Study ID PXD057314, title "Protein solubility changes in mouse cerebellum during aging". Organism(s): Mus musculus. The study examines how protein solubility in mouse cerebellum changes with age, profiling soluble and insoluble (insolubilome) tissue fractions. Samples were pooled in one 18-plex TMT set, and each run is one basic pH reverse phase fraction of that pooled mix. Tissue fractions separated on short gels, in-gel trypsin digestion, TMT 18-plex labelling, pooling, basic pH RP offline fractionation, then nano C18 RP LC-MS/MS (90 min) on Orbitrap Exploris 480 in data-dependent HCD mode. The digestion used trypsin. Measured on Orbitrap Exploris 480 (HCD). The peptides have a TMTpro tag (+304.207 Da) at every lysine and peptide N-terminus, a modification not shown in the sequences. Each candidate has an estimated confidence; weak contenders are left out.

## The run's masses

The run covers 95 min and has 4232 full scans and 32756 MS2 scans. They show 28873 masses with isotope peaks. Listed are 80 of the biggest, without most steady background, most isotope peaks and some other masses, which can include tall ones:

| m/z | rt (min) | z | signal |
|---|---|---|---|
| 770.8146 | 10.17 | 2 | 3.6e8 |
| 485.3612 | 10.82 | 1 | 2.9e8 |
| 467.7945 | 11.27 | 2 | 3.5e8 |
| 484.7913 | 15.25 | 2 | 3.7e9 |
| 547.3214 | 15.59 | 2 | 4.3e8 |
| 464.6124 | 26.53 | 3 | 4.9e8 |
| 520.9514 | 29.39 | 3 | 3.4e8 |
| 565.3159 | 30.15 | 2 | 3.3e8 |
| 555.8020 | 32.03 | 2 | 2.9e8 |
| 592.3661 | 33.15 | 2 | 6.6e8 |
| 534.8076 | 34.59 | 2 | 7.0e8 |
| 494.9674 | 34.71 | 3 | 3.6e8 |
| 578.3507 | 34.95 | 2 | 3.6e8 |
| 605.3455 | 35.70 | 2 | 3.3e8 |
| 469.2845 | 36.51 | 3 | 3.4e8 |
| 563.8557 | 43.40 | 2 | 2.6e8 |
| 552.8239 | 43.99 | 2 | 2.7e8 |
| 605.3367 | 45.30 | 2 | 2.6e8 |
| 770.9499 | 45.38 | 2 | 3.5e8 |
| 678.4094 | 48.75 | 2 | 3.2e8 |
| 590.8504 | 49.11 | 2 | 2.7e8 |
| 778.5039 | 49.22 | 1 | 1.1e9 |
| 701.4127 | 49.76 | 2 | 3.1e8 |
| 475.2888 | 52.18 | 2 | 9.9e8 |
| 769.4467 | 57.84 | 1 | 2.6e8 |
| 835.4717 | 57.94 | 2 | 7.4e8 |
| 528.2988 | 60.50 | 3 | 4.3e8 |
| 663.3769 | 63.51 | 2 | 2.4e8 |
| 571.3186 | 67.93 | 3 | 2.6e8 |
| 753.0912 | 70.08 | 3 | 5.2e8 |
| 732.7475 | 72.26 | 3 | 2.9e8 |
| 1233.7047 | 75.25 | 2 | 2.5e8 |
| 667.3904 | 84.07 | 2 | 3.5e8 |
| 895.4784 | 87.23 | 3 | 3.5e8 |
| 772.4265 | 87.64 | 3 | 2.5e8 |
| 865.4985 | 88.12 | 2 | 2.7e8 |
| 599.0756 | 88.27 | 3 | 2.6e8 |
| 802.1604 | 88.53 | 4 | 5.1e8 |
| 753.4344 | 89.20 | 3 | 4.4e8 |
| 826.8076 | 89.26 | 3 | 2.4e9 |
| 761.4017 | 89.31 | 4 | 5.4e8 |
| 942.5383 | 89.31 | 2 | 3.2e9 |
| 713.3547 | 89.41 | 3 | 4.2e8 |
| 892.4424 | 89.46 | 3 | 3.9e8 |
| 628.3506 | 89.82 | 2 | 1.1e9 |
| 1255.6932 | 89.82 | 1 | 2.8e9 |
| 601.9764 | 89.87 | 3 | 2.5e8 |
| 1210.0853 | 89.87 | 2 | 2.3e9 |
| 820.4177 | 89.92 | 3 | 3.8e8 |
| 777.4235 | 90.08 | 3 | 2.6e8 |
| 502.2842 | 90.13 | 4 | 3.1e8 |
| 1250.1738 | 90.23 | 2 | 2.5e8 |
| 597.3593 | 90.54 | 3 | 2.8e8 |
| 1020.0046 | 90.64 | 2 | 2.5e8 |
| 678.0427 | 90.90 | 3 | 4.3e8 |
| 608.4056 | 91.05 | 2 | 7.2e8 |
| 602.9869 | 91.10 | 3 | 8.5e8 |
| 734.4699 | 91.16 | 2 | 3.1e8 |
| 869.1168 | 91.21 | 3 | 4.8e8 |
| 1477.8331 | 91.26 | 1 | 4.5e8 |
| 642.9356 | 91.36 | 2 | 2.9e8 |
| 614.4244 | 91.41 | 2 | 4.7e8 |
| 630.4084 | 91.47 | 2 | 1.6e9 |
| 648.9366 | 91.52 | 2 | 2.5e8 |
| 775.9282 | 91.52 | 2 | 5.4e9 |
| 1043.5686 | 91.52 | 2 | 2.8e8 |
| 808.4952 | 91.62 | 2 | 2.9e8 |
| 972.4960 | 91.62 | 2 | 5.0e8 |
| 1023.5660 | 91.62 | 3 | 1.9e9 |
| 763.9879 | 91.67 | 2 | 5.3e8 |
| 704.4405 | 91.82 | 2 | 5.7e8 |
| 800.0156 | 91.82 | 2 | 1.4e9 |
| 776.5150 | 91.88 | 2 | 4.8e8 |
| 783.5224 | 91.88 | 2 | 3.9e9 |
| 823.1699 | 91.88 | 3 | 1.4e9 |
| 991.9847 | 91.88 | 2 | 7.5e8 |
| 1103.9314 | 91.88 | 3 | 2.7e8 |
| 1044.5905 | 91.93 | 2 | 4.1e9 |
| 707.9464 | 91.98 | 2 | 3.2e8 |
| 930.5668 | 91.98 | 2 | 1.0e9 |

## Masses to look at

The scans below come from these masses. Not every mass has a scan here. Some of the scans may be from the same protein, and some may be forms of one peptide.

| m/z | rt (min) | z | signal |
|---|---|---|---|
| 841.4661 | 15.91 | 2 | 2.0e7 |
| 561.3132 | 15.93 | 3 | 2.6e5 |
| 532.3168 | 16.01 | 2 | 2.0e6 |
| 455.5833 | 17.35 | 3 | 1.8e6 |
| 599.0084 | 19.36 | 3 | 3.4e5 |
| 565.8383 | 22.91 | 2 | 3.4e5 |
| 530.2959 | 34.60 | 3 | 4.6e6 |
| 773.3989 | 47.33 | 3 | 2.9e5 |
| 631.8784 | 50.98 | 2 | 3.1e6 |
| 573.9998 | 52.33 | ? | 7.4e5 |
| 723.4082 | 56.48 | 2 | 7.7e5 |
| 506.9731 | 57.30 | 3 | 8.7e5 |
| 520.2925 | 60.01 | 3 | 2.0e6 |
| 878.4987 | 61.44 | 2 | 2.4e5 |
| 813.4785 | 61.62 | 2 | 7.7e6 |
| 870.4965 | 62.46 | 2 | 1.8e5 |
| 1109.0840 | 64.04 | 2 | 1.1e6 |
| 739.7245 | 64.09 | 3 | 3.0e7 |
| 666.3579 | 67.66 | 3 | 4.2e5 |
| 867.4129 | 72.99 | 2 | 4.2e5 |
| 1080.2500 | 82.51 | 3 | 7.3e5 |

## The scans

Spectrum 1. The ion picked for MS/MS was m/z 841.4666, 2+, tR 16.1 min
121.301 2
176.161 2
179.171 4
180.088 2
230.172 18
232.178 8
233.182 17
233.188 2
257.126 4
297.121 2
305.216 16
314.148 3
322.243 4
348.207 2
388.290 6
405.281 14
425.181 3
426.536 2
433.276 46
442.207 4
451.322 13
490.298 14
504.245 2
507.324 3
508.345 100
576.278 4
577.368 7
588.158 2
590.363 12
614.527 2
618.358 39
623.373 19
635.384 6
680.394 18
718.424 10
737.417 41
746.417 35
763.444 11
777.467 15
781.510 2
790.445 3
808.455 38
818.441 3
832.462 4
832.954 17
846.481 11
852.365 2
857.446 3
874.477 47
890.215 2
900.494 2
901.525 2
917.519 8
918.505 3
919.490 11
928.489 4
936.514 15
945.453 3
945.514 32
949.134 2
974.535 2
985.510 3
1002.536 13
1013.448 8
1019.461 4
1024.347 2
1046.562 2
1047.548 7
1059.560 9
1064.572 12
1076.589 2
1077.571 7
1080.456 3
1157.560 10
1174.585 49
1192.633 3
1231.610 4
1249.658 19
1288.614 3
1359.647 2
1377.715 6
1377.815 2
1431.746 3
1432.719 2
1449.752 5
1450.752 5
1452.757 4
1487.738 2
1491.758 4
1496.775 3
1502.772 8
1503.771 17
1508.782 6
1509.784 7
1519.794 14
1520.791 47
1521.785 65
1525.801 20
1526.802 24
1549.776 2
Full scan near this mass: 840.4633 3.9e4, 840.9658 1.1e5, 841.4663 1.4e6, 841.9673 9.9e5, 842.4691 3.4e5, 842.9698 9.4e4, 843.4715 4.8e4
Shortlist:
- QGQQQAGGDGK	99%
Protein: Heterogeneous nuclear ribonucleoprotein U (Hnrnpu, Q8VEK3)
Matched peaks: internal-QQ = 257.126; whole tag = 305.216; internal-GQQ = 314.148; a(1) = 405.281; b(1) = 433.276; internal-GQQQ = 442.207; y(1) = 451.322; b(2) = 490.298; y(2) = 508.345; a(3) = 590.363; b(3) = 618.358; y(3) = 623.373; y(4) = 680.394; a(4) = 718.424; y(5) = 737.417; b(4) = 746.417; y(6)-H2O = 790.445; y(6) = 808.455; parent-H2O(2+) = 832.462; parent-NH3(2+) = 832.954; a(5) = 846.481; b(5)-NH3 = 857.446; b(5) = 874.477; a(6) = 917.519; y(7)-H2O = 918.505; y(7)-NH3 = 919.490; b(6)-NH3 = 928.489; y(7) = 936.514; b(6) = 945.514; a(7) = 974.535; b(7)-NH3 = 985.510; b(7) = 1002.536; y(8)-H2O = 1046.562; y(8)-NH3 = 1047.548; b(8) = 1059.560; y(8) = 1064.572; b(9)-NH3 = 1157.560; b(9) = 1174.585; y(9) = 1192.633; b(10) = 1231.610; y(10) = 1249.658

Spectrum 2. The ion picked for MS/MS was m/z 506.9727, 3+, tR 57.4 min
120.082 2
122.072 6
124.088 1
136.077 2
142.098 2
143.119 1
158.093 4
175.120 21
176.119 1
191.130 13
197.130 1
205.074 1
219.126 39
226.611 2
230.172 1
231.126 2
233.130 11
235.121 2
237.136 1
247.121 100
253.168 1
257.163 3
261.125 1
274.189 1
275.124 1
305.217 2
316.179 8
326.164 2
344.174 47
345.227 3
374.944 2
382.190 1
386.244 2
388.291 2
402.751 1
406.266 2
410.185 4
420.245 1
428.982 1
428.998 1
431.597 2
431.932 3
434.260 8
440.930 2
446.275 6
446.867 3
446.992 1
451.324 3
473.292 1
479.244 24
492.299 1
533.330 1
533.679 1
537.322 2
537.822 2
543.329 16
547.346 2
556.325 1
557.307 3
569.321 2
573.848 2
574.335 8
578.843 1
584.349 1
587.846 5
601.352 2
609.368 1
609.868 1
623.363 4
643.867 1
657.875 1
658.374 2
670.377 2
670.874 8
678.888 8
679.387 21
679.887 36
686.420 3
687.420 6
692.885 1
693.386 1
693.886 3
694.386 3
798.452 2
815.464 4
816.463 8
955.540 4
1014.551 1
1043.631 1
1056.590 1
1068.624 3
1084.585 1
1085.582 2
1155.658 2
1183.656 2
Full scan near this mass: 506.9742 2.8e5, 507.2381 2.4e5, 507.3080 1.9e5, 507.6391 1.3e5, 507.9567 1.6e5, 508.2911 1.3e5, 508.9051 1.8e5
Shortlist:
- ELERLTGQLR	90%
Protein: Golgin subfamily A member 2 (Golga2, Q921M4)
Matched peaks: y(1)-NH3 = 158.093; y(1) = 175.120; whole tag = 305.217; a(1) = 406.266; b(1) = 434.260; y(9)(2+) = 543.329; b(2) = 547.346; y(5)-H2O = 556.325; y(5)-NH3 = 557.307; y(5) = 574.335; b(3)-H2O = 658.374; y(6) = 687.420; b(4)-NH3 = 815.464; y(8)-NH3 = 955.540; y(9)-NH3 = 1068.624

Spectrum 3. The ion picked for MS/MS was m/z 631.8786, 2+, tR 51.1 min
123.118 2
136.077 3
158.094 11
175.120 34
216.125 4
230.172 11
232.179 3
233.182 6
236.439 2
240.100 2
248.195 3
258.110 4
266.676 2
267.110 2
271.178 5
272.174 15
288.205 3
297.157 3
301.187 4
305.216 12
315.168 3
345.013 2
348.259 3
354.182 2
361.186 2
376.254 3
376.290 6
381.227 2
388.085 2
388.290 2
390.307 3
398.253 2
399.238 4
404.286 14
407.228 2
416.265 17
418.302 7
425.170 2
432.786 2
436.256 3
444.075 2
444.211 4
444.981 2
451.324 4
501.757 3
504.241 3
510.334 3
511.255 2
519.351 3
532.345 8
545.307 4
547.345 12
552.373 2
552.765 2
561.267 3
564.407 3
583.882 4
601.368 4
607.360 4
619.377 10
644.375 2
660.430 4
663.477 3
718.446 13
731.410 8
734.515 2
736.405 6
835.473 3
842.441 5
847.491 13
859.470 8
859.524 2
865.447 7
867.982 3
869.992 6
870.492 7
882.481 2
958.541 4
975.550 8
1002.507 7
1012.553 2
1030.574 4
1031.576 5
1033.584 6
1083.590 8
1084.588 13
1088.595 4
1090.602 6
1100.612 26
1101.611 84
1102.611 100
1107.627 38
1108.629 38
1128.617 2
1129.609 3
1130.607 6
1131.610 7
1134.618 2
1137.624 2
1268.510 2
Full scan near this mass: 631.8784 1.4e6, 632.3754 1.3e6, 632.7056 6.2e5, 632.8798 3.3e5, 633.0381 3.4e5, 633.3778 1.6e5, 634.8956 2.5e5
Shortlist:
- VQSVEQIR	99%
Protein: C-terminal-binding protein 1 (Ctbp1, O88712) (or a close relative)
Matched peaks: y(1)-NH3 = 158.094; y(1) = 175.120; y(2)-NH3 = 271.178; y(2) = 288.205; internal-QSV-H2O = 297.157; whole tag = 305.216; internal-QSV = 315.168; a(1) = 376.290; y(3)-H2O = 398.253; y(3)-NH3 = 399.238; b(1) = 404.286; y(3) = 416.265; internal-QSVE = 444.211; b(2) = 532.345; y(4) = 545.307; b(3)-H2O = 601.368; b(3) = 619.377; y(5) = 644.375; b(4) = 718.446; y(6) = 731.410; y(7)-NH3 = 842.441; b(5) = 847.491; y(7) = 859.470; b(6) = 975.550

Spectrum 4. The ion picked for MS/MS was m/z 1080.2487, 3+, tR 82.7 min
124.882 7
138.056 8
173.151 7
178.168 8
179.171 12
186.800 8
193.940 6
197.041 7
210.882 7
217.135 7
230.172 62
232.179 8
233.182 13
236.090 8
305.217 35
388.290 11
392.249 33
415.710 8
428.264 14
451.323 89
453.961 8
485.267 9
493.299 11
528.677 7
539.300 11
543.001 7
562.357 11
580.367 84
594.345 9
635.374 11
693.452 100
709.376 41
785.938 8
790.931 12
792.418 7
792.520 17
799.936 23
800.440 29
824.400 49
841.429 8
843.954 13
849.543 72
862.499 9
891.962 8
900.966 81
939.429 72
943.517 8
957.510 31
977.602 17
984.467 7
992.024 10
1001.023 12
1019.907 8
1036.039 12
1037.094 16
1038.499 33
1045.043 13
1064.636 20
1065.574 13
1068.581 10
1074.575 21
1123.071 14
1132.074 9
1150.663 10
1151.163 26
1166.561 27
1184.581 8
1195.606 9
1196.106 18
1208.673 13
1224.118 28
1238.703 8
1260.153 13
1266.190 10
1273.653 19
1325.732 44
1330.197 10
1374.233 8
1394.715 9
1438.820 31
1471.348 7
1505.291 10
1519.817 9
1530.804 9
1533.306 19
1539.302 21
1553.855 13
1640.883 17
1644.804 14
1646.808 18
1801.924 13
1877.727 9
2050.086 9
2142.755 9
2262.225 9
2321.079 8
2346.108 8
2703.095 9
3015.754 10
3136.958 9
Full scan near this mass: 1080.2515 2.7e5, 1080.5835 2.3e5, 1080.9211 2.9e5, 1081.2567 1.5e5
Shortlist:
- STTDDDVQKSDISSSSQGVIEK	99%
Protein: Nuclear receptor coactivator 1 (Ncoa1, P70365)
Matched peaks: whole tag = 305.217; b(1) = 392.249; y(1) = 451.323; b(2) = 493.299; y(2)-H2O = 562.357; y(2) = 580.367; b(3) = 594.345; internal-KSD = 635.374; y(3) = 693.452; b(4) = 709.376; b(9)-H2O(2+) = 790.931; y(4) = 792.520; b(9)(2+) = 799.936; b(9)(2+) isotope = 800.440; b(5) = 824.400; y(5) = 849.543; b(11)-H2O(2+) = 891.962; b(11)(2+) = 900.966; b(6) = 939.429; b(12)(2+) = 957.510; y(6) = 977.602; b(13)-H2O(2+) = 992.024; b(13)(2+) = 1001.023; b(14)-NH3(2+) = 1036.039; y(14)(2+) = 1037.094; b(7) = 1038.499; y(7) = 1064.636; parent-NH3(3+) = 1074.575; b(16)-NH3(2+) = 1123.071; y(16)(2+) = 1150.663; y(16)(2+) isotope = 1151.163; b(8) = 1166.561; b(17)(2+) = 1195.606; b(17)(2+) isotope = 1196.106; b(18)(2+) = 1224.118; y(9) = 1238.703; b(19)(2+) = 1273.653; y(10) = 1325.732; b(20)(2+) = 1330.197; b(21)(2+) = 1394.715; y(11) = 1438.820; y(12) = 1553.855; y(13) = 1640.883

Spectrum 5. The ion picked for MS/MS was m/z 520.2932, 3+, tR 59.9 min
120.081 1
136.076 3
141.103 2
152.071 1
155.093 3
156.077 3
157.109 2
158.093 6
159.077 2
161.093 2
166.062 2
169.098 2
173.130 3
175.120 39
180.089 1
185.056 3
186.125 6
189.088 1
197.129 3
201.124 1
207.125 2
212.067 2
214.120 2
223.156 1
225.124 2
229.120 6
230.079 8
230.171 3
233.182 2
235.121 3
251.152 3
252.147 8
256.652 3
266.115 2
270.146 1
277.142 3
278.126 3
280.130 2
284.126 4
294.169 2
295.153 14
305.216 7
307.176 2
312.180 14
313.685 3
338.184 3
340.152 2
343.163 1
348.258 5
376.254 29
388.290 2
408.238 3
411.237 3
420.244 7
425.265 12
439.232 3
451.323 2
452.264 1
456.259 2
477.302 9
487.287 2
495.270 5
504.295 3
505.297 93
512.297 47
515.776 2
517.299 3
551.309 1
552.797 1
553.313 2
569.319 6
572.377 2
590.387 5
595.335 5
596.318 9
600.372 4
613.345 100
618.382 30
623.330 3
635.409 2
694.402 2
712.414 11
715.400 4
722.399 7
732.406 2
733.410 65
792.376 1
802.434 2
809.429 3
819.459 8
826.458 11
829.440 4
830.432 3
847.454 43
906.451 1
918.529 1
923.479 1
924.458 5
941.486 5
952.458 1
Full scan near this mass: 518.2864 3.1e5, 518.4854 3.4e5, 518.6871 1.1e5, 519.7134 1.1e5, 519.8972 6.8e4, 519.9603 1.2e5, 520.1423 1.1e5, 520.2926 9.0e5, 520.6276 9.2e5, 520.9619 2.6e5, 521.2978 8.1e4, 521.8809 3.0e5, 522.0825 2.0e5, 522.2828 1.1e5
Shortlist:
- AELDNVTSLHR	99%
Protein: RB1-inducible coiled-coil protein 1 (Rb1cc1, Q9ESK9)
Matched peaks: y(1)-H2O = 157.109; y(1)-NH3 = 158.093; internal-TS-CO = 161.093; internal-VT-CO = 173.130; y(1) = 175.120; internal-NV-CO = 186.125; internal-TS = 189.088; internal-VT = 201.124; internal-NV = 214.120; internal-LH-CO = 223.156; internal-LD = 229.120; internal-DN = 230.079; internal-LH = 251.152; y(4)(2+) = 256.652; y(2)-H2O = 294.169; y(2)-NH3 = 295.153; whole tag = 305.216; y(5)(2+) = 307.176; y(2) = 312.180; internal-SLH = 338.184; internal-LDN = 343.163; a(1) = 348.258; b(1) = 376.254; y(3)-NH3 = 408.238; y(3) = 425.265; internal-TSLH = 439.232; a(2) = 477.302; b(2)-H2O = 487.287; y(4)-NH3 = 495.270; b(2) = 505.297; y(4) = 512.297; a(3) = 590.387; y(5)-H2O = 595.335; y(5)-NH3 = 596.318; b(3)-H2O = 600.372; y(5) = 613.345; b(3) = 618.382; y(6)-H2O = 694.402; y(6) = 712.414; b(4)-H2O = 715.400; b(4) = 733.410; y(7)-NH3 = 809.429; a(5) = 819.459; y(7) = 826.458; b(5)-H2O = 829.440; b(5)-NH3 = 830.432; b(5) = 847.454; y(8)-H2O = 923.479; y(8)-NH3 = 924.458; y(8) = 941.486

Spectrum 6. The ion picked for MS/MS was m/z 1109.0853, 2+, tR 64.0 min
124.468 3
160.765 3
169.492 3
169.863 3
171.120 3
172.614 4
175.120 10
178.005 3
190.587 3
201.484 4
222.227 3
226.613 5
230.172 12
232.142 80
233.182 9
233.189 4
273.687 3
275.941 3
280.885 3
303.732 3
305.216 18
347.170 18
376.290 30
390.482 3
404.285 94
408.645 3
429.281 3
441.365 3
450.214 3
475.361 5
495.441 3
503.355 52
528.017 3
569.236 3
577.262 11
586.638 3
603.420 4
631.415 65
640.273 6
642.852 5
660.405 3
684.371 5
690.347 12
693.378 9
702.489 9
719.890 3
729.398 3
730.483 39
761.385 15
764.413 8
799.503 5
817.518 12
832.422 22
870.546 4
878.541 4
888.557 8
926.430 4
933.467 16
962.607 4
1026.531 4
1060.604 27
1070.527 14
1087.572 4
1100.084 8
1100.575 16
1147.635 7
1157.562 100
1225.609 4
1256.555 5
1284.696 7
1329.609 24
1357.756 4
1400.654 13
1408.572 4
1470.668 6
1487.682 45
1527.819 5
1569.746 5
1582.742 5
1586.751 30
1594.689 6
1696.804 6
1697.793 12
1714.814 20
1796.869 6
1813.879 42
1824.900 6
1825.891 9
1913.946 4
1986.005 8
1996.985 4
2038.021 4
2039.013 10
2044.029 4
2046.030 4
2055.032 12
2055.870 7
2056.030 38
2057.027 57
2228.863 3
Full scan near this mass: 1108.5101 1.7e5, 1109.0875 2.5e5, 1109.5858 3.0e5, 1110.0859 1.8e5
Shortlist:
- VVQVSAGDSHTAALTEDGR	99%
Protein: Regulator of chromosome condensation (Rcc1, Q8VE37)
Matched peaks: y(1) = 175.120; y(2) = 232.142; whole tag = 305.216; y(3) = 347.170; a(1) = 376.290; b(1) = 404.285; a(2) = 475.361; b(2) = 503.355; y(5) = 577.262; a(3) = 603.420; b(3) = 631.415; b(10)(2+) = 642.852; b(11)-H2O(2+) = 684.371; y(6) = 690.347; b(11)(2+) = 693.378; a(4) = 702.489; b(12)-H2O(2+) = 719.890; b(4) = 730.483; y(7) = 761.385; b(13)(2+) = 764.413; b(5)-H2O = 799.503; b(5) = 817.518; y(8) = 832.422; b(6)-H2O = 870.546; b(6) = 888.557; y(9) = 933.467; b(8) = 1060.604; y(10) = 1070.527; parent-H2O(2+) = 1100.084; parent-NH3(2+) = 1100.575; b(9) = 1147.635; y(11) = 1157.562; b(10) = 1284.696; y(13) = 1329.609; y(14) = 1400.654; y(15)-NH3 = 1470.668; y(15) = 1487.682; b(13) = 1527.819; y(16) = 1586.751; y(17)-H2O = 1696.804; y(17)-NH3 = 1697.793; y(17) = 1714.814; y(18)-NH3 = 1796.869; y(18) = 1813.879

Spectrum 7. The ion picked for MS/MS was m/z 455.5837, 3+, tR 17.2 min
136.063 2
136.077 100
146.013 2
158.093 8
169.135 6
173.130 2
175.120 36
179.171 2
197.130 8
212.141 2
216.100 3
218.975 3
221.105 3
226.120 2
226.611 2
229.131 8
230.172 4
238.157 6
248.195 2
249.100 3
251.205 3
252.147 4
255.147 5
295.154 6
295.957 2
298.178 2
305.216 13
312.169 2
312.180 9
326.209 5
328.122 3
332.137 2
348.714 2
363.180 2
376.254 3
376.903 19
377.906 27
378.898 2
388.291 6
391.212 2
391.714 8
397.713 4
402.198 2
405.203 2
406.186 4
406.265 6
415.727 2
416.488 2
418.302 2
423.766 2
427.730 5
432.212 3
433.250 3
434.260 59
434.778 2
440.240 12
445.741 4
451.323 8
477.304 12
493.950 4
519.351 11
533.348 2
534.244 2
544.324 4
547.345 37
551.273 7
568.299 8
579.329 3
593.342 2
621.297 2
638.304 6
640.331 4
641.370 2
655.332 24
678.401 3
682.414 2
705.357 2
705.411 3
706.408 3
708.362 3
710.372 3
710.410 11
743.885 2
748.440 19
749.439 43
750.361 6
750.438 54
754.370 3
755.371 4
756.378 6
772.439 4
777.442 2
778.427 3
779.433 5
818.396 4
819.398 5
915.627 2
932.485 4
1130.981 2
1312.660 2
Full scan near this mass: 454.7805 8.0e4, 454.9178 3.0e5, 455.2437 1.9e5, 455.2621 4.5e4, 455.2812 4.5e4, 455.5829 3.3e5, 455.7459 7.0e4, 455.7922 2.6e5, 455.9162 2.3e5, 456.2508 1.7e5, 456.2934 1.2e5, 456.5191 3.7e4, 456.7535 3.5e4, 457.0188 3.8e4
Shortlist:
- ELYSQQHR	99%
Protein: Nuclear receptor coactivator 1 (Ncoa1, P70365)
Matched peaks: immonium Y = 136.077; y(1)-NH3 = 158.093; y(1) = 175.120; internal-SQ = 216.100; y(2)-NH3 = 295.154; whole tag = 305.216; y(2) = 312.180; a(1) = 406.265; b(1) = 434.260; y(3) = 440.240; a(2) = 519.351; b(2) = 547.345; y(4)-NH3 = 551.273; y(4) = 568.299; y(5)-NH3 = 638.304; y(5) = 655.332; a(3) = 682.414; b(3) = 710.410; b(4)-H2O = 779.433; y(6) = 818.396

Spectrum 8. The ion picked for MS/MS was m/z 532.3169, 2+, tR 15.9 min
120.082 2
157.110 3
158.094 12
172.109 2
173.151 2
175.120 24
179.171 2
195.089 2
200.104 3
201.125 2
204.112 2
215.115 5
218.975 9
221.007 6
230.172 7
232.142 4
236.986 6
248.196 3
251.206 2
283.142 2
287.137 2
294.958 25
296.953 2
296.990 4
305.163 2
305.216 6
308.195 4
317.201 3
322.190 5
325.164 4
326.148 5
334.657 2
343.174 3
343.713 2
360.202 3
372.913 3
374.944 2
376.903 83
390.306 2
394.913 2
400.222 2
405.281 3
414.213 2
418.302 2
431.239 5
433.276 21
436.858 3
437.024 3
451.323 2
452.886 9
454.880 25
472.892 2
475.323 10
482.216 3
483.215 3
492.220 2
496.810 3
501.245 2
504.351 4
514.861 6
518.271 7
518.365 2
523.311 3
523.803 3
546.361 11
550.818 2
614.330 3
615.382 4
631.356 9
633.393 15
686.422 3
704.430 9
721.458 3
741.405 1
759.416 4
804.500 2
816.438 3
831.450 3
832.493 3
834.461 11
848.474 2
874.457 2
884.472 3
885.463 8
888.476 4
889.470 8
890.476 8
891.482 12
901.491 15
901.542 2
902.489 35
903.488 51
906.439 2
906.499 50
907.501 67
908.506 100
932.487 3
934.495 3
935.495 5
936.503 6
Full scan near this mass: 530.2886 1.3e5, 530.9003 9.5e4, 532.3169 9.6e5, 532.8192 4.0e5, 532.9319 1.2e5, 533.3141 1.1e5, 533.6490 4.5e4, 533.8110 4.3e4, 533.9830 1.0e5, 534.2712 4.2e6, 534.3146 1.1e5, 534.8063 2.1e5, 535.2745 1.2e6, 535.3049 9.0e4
Shortlist:
- QISAQGR	99%
Protein: Serine/threonine-protein kinase DCLK2 (Dclk2, Q6PGN3)
Matched peaks: y(1)-H2O = 157.110; y(1)-NH3 = 158.094; y(1) = 175.120; y(2)-NH3 = 215.115; y(2) = 232.142; whole tag = 305.216; y(3)-NH3 = 343.174; y(3) = 360.202; a(1) = 405.281; y(4)-NH3 = 414.213; y(4) = 431.239; b(1) = 433.276; y(5)-NH3 = 501.245; y(5) = 518.271; a(2) = 518.365; parent-H2O(2+) = 523.311; parent-NH3(2+) = 523.803; b(2) = 546.361; y(6)-NH3 = 614.330; b(3)-H2O = 615.382; y(6) = 631.356; b(3) = 633.393; b(4)-H2O = 686.422; b(4) = 704.430; a(5) = 804.500; b(5) = 832.493

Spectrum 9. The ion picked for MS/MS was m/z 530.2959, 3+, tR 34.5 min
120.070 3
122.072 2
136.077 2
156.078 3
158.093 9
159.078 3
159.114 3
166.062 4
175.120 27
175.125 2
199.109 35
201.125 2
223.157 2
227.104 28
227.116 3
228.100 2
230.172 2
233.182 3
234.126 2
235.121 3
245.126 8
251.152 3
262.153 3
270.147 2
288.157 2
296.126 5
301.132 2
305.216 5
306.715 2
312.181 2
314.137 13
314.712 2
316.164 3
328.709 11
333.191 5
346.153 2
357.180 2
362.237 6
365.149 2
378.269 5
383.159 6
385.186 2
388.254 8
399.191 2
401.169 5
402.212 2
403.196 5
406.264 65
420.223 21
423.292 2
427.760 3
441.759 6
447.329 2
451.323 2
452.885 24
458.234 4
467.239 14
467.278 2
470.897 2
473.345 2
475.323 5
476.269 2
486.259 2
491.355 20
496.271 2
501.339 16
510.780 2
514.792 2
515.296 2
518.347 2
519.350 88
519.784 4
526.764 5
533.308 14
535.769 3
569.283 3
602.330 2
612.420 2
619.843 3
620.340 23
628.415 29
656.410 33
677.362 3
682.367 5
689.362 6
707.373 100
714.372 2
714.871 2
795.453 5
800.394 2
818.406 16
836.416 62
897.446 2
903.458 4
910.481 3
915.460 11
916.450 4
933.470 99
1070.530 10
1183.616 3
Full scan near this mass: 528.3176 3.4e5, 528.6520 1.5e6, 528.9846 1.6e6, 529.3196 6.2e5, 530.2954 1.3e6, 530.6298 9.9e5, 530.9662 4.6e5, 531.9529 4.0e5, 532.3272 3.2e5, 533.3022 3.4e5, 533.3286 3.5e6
Shortlist:
- TIHPESSISASR	99%
Protein: Centrosomal protein POC5 (Poc5, Q9DBS8)
Matched peaks: y(1)-NH3 = 158.093; internal-SA = 159.078; y(1) = 175.120; internal-PE-CO = 199.109; internal-SI = 201.125; internal-IH-CO = 223.157; internal-PE = 227.104; internal-HP = 235.121; y(2)-NH3 = 245.126; internal-IH = 251.152; y(2) = 262.153; internal-SSI-H2O = 270.147; internal-SSI = 288.157; internal-PES-H2O = 296.126; whole tag = 305.216; internal-PES = 314.137; y(3)-NH3 = 316.164; b(3)(2+) = 328.709; y(3) = 333.191; a(1) = 378.269; internal-PESS = 401.169; y(4)-H2O = 402.212; y(4)-NH3 = 403.196; b(1) = 406.264; y(4) = 420.223; b(5)(2+) = 441.759; y(9)-H2O(2+) = 458.234; y(9)(2+) = 467.239; b(6)-H2O(2+) = 476.269; a(2) = 491.355; b(2)-H2O = 501.339; y(5)-H2O = 515.296; b(2) = 519.350; b(7)-H2O(2+) = 519.784; y(10)-H2O(2+) = 526.764; y(5) = 533.308; y(10)(2+) = 535.769; y(6)-H2O = 602.330; b(9)-H2O(2+) = 619.843; y(6) = 620.340; a(3) = 628.415; b(3) = 656.410; y(7)-H2O = 689.362; y(7) = 707.373; y(8)-H2O = 818.406; y(8) = 836.416; y(9)-H2O = 915.460; y(9)-NH3 = 916.450; y(9) = 933.470; y(10) = 1070.530; y(11) = 1183.616

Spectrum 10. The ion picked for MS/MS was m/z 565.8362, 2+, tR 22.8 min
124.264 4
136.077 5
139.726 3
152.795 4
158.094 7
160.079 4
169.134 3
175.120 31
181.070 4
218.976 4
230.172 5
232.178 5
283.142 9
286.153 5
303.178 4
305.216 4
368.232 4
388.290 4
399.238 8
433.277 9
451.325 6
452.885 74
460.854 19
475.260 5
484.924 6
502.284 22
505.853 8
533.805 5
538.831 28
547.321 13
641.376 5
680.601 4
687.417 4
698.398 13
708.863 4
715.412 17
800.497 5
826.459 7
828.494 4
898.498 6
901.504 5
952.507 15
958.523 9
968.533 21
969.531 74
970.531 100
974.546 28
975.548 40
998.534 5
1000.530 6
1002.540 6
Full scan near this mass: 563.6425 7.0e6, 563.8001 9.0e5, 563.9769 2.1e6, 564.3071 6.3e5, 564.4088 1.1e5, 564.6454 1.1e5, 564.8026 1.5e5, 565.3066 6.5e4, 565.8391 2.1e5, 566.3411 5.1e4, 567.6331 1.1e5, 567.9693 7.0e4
Shortlist:
- QGGPAIGAR	99%
Protein: Pleckstrin homology domain containing, family G (with RhoGef domain) member 1 (Plekhg1, A0A5F8MPP0)
Matched peaks: y(1)-NH3 = 158.094; y(1) = 175.120; y(3)-NH3 = 286.153; y(3) = 303.178; whole tag = 305.216; y(4)-NH3 = 399.238; b(1) = 433.277; b(3) = 547.321; y(7) = 641.376; a(5) = 687.417; y(8) = 698.398; b(5) = 715.412; a(6) = 800.497; b(6) = 828.494

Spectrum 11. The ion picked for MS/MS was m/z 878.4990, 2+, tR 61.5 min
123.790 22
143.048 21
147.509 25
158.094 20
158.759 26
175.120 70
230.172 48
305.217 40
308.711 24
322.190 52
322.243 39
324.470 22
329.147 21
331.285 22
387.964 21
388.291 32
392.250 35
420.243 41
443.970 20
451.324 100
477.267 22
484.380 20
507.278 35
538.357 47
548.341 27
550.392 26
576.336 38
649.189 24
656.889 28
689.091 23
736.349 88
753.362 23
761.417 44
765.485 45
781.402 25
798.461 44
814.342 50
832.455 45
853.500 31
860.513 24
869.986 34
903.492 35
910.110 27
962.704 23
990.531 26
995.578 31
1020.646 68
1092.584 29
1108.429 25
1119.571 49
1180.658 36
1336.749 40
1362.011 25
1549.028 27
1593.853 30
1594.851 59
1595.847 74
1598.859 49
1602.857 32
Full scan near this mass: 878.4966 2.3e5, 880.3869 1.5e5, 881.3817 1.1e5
Shortlist:
- DGVGQAASEVSK	99%
Protein: La-related protein 7 (Larp7, Q05CL8)
Matched peaks: whole tag = 305.217; a(1) = 392.250; b(1) = 420.243; y(1) = 451.324; b(2) = 477.267; y(2) = 538.357; a(3) = 548.341; b(3) = 576.336; b(5) = 761.417; b(6) = 832.455; y(5) = 853.500; parent-NH3(2+) = 869.986; b(7) = 903.492; b(8) = 990.531; y(7) = 995.578; b(9) = 1119.571; y(9) = 1180.658; y(11) = 1336.749

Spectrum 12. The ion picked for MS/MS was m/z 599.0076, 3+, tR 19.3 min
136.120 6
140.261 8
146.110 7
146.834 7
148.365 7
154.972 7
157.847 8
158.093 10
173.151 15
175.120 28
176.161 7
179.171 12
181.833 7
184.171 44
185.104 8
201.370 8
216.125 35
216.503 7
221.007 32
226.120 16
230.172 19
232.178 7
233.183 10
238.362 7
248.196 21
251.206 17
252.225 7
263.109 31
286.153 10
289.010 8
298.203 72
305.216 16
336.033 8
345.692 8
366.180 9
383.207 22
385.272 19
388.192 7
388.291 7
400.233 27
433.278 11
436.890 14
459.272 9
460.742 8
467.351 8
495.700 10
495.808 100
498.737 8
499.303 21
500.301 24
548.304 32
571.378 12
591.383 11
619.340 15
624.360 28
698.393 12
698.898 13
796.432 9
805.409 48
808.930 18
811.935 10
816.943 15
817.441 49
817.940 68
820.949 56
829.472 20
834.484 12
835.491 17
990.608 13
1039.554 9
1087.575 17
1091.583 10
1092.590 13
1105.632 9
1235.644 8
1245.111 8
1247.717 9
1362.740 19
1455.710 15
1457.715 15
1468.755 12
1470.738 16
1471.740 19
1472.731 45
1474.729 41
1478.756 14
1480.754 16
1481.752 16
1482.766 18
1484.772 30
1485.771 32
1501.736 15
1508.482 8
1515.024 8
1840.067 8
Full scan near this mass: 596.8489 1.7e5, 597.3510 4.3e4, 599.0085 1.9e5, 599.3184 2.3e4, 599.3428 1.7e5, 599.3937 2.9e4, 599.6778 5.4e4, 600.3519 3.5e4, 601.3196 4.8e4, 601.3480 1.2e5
Shortlist:
- QDAADTGKPQR	99%
Protein: Sodium leak channel NALCN (Nalcn, Q8BXR5)
Matched peaks: y(1)-NH3 = 158.093; y(1) = 175.120; y(2)-NH3 = 286.153; whole tag = 305.216; y(3)-NH3 = 383.207; y(3) = 400.233; b(1) = 433.278; y(6)(2+) = 495.808; b(2) = 548.304; internal-TGK = 591.383; b(3) = 619.340; y(9)(2+) = 624.360; b(8)(2+) = 698.393; b(8)(2+) isotope = 698.898; b(5) = 805.409; y(6) = 990.608; y(7) = 1105.632; y(9) = 1247.717; y(10) = 1362.740

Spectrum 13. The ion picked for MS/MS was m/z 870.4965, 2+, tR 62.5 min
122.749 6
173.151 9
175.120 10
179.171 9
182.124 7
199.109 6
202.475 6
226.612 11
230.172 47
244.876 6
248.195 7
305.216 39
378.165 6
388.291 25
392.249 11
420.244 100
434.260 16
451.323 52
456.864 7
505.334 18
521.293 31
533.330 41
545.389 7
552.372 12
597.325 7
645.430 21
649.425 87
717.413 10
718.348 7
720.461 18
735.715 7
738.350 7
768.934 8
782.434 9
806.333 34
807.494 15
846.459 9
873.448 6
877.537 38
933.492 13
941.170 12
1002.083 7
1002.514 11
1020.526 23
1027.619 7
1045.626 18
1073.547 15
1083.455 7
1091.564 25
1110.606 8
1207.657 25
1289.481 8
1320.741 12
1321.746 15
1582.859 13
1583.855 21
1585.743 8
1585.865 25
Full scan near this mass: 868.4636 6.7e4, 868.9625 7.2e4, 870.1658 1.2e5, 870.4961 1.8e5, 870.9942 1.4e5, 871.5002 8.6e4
Shortlist:
- DLPSESSAPTK	99%
Protein: PDZ domain-containing protein 8 (Pdzd8, B9EJ80)
Matched peaks: internal-PT = 199.109; whole tag = 305.216; a(1) = 392.249; b(1) = 420.244; y(1) = 451.323; a(2) = 505.334; b(2) = 533.330; y(2) = 552.372; y(3) = 649.425; b(4) = 717.413; y(4) = 720.461; y(5) = 807.494; b(5) = 846.459; b(6) = 933.492; b(7)-H2O = 1002.514; b(7) = 1020.526; b(8)-H2O = 1073.547; b(8) = 1091.564; y(8) = 1110.606; y(9) = 1207.657; y(10) = 1320.741; y(10) isotope = 1321.746

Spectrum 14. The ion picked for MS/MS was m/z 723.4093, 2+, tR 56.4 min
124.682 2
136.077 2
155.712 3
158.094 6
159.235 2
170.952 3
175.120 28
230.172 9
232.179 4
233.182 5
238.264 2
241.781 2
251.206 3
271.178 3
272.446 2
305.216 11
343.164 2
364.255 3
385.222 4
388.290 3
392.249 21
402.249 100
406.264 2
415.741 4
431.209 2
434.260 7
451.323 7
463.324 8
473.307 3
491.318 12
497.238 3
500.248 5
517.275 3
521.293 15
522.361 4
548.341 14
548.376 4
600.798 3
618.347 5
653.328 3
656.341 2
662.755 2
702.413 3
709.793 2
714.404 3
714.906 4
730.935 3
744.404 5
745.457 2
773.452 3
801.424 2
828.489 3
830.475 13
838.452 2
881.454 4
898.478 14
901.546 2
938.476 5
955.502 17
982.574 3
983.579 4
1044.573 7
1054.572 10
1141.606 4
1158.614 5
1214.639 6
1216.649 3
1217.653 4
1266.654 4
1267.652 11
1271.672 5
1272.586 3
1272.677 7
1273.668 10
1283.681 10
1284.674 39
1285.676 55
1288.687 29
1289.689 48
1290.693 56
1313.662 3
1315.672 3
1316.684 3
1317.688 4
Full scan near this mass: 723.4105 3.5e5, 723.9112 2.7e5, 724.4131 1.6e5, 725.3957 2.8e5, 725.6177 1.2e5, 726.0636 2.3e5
Shortlist:
- SVGPGAGVDGGLR	99%
Protein: Zinc finger protein 316 (Znf316, Q6PGE4)
Matched peaks: y(1)-NH3 = 158.094; y(1) = 175.120; y(2)-NH3 = 271.178; whole tag = 305.216; internal-AGVD = 343.164; a(1) = 364.255; y(4)-NH3 = 385.222; b(1) = 392.249; y(4) = 402.249; a(2) = 463.324; b(2)-H2O = 473.307; b(2) = 491.318; internal-PGAGVD = 497.238; y(5)-NH3 = 500.248; y(5) = 517.275; b(3) = 548.341; y(7)-NH3 = 656.341; b(5) = 702.413; parent-H2O(2+) = 714.404; parent-H2O(2+) isotope = 714.906; y(8) = 744.404; a(6) = 745.457; b(6) = 773.452; y(9) = 801.424; b(7) = 830.475; y(10)-NH3 = 881.454; y(10) = 898.478; y(11)-NH3 = 938.476; y(11) = 955.502; b(9) = 1044.573; y(12) = 1054.572; b(11) = 1158.614

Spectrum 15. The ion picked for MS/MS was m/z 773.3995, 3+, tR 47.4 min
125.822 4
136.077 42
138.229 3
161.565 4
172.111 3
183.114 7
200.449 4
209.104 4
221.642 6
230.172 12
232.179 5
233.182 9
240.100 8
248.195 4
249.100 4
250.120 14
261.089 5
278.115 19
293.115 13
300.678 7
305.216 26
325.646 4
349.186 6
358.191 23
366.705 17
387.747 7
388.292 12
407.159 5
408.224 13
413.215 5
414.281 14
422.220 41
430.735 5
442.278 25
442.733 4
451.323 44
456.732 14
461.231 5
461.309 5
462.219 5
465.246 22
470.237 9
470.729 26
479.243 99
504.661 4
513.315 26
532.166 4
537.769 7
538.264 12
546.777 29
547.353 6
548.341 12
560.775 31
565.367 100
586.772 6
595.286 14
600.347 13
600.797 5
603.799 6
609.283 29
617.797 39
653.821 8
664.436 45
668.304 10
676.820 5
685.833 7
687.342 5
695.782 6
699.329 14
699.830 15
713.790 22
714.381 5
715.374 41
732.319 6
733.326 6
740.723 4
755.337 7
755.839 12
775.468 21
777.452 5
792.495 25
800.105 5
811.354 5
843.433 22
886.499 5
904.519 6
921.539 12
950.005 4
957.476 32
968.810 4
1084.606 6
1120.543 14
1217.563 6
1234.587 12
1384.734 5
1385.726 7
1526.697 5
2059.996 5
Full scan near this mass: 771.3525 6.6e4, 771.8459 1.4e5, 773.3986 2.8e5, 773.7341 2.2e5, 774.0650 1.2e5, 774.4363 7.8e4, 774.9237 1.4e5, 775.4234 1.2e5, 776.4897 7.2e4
Shortlist:
- HASDQNYNYEQVNK	99%
Protein: Zinc finger protein 507 (Znf507, Q6ZPY5)
Matched peaks: immonium Y = 136.077; b(1)(2+) = 221.642; internal-NY-CO = 250.120; internal-NY = 278.115; internal-YE = 293.115; b(3)(2+) = 300.678; whole tag = 305.216; b(4)-H2O(2+) = 349.186; b(4)(2+) = 358.191; internal-NYE = 407.159; b(5)-H2O(2+) = 413.215; a(1) = 414.281; b(5)(2+) = 422.220; b(1) = 442.278; y(1) = 451.323; b(6)-H2O(2+) = 470.237; b(6)-NH3(2+) = 470.729; b(6)(2+) = 479.243; b(2) = 513.315; y(2)-H2O = 547.353; y(2)-NH3 = 548.341; b(7)(2+) = 560.775; y(2) = 565.367; b(3) = 600.347; b(8)-NH3(2+) = 609.283; b(8)(2+) = 617.797; y(3) = 664.436; b(9)(2+) = 699.329; b(9)(2+) isotope = 699.830; b(4) = 715.374; b(10)-NH3(2+) = 755.337; b(10)-NH3(2+) isotope = 755.839; y(4)-NH3 = 775.468; y(4) = 792.495; b(5) = 843.433; y(5)-NH3 = 904.519; y(5) = 921.539; b(6) = 957.476; y(6) = 1084.606; b(7) = 1120.543; b(8)-NH3 = 1217.563; b(8) = 1234.587; b(10) = 1526.697

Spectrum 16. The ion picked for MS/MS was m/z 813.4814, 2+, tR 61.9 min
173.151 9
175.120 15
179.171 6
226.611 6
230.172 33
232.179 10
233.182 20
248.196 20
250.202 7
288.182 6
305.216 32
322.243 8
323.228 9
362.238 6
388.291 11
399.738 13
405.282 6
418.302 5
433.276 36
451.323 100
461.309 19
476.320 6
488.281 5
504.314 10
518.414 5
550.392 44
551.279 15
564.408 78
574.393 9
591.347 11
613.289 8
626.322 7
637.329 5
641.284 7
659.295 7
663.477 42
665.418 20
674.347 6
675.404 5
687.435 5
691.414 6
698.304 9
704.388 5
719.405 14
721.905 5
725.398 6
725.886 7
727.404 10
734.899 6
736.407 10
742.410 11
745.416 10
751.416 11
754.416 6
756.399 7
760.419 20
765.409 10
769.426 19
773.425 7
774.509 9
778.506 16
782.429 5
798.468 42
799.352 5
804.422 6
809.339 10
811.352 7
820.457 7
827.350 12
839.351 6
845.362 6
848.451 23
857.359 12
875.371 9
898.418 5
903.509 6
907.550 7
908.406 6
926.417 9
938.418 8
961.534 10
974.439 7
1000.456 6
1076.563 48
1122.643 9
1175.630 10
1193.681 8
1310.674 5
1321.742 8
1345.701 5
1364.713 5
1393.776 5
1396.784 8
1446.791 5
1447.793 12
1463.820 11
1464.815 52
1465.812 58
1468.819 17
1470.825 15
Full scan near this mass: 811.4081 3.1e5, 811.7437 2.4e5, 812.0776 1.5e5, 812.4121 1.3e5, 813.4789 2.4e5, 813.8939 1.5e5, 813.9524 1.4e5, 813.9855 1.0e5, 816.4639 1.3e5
Shortlist:
- QASQELDVK	99%
Protein: Transcriptional regulator ATRX (Atrx, Q61687)
Matched peaks: whole tag = 305.216; a(1) = 405.282; b(1) = 433.276; y(1) = 451.323; a(2) = 476.320; b(2) = 504.314; y(2) = 550.392; b(3) = 591.347; y(3) = 665.418; a(4) = 691.414; b(4) = 719.405; y(4) = 778.506; a(5) = 820.457; b(5) = 848.451; y(5) = 907.550; b(6) = 961.534; b(7) = 1076.563; y(7) = 1122.643; b(8) = 1175.630; y(8) = 1193.681

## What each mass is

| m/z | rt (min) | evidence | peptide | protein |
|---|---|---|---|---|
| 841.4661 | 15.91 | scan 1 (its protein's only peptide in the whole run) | QGQQQAGGDGK | Hnrnpu (rests on one peptide) |
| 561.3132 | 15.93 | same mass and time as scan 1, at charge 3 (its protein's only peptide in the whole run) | QGQQQAGGDGK | Hnrnpu (rests on one peptide) |
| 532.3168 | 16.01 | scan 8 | QISAQGR | Dclk2 |
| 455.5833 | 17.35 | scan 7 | ELYSQQHR | Ncoa1 |
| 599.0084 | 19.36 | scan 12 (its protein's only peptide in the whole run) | QDAADTGKPQR | Nalcn (rests on one peptide) |
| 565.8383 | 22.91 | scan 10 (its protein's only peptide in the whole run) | QGGPAIGAR | Plekhg1 (rests on one peptide) |
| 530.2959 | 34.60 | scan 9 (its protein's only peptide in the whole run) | TIHPESSISASR | Poc5 (rests on one peptide) |
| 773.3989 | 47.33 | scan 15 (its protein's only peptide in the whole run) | HASDQNYNYEQVNK | Znf507 (rests on one peptide) |
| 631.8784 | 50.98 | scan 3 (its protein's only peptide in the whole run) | VQSVEQIR | Ctbp1 (or a close relative) (rests on one peptide) |
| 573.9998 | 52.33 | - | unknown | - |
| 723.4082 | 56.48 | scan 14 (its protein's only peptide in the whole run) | SVGPGAGVDGGLR | Znf316 (rests on one peptide) |
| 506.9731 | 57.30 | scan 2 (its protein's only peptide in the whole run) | ELERLTGQLR | Golga2 (rests on one peptide) |
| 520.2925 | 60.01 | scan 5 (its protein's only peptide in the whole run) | AELDNVTSLHR | Rb1cc1 (rests on one peptide) |
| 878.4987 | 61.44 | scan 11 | DGVGQAASEVSK | Larp7 |
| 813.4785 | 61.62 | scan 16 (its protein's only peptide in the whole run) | QASQELDVK | Atrx (rests on one peptide) |
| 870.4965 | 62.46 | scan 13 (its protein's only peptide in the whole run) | DLPSESSAPTK | Pdzd8 (rests on one peptide) |
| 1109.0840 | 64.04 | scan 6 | VVQVSAGDSHTAALTEDGR | Rcc1 |
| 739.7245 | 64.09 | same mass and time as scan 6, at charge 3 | VVQVSAGDSHTAALTEDGR | Rcc1 |
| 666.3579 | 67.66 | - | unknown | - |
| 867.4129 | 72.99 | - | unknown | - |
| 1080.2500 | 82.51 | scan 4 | STTDDDVQKSDISSSSQGVIEK | Ncoa1 |

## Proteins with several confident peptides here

- Scans 4 and 7: 2 peptides of Nuclear receptor coactivator 1 (Ncoa1, P70365). These scans cover residues 88-109 and 1121-1128 of its 1447 residues.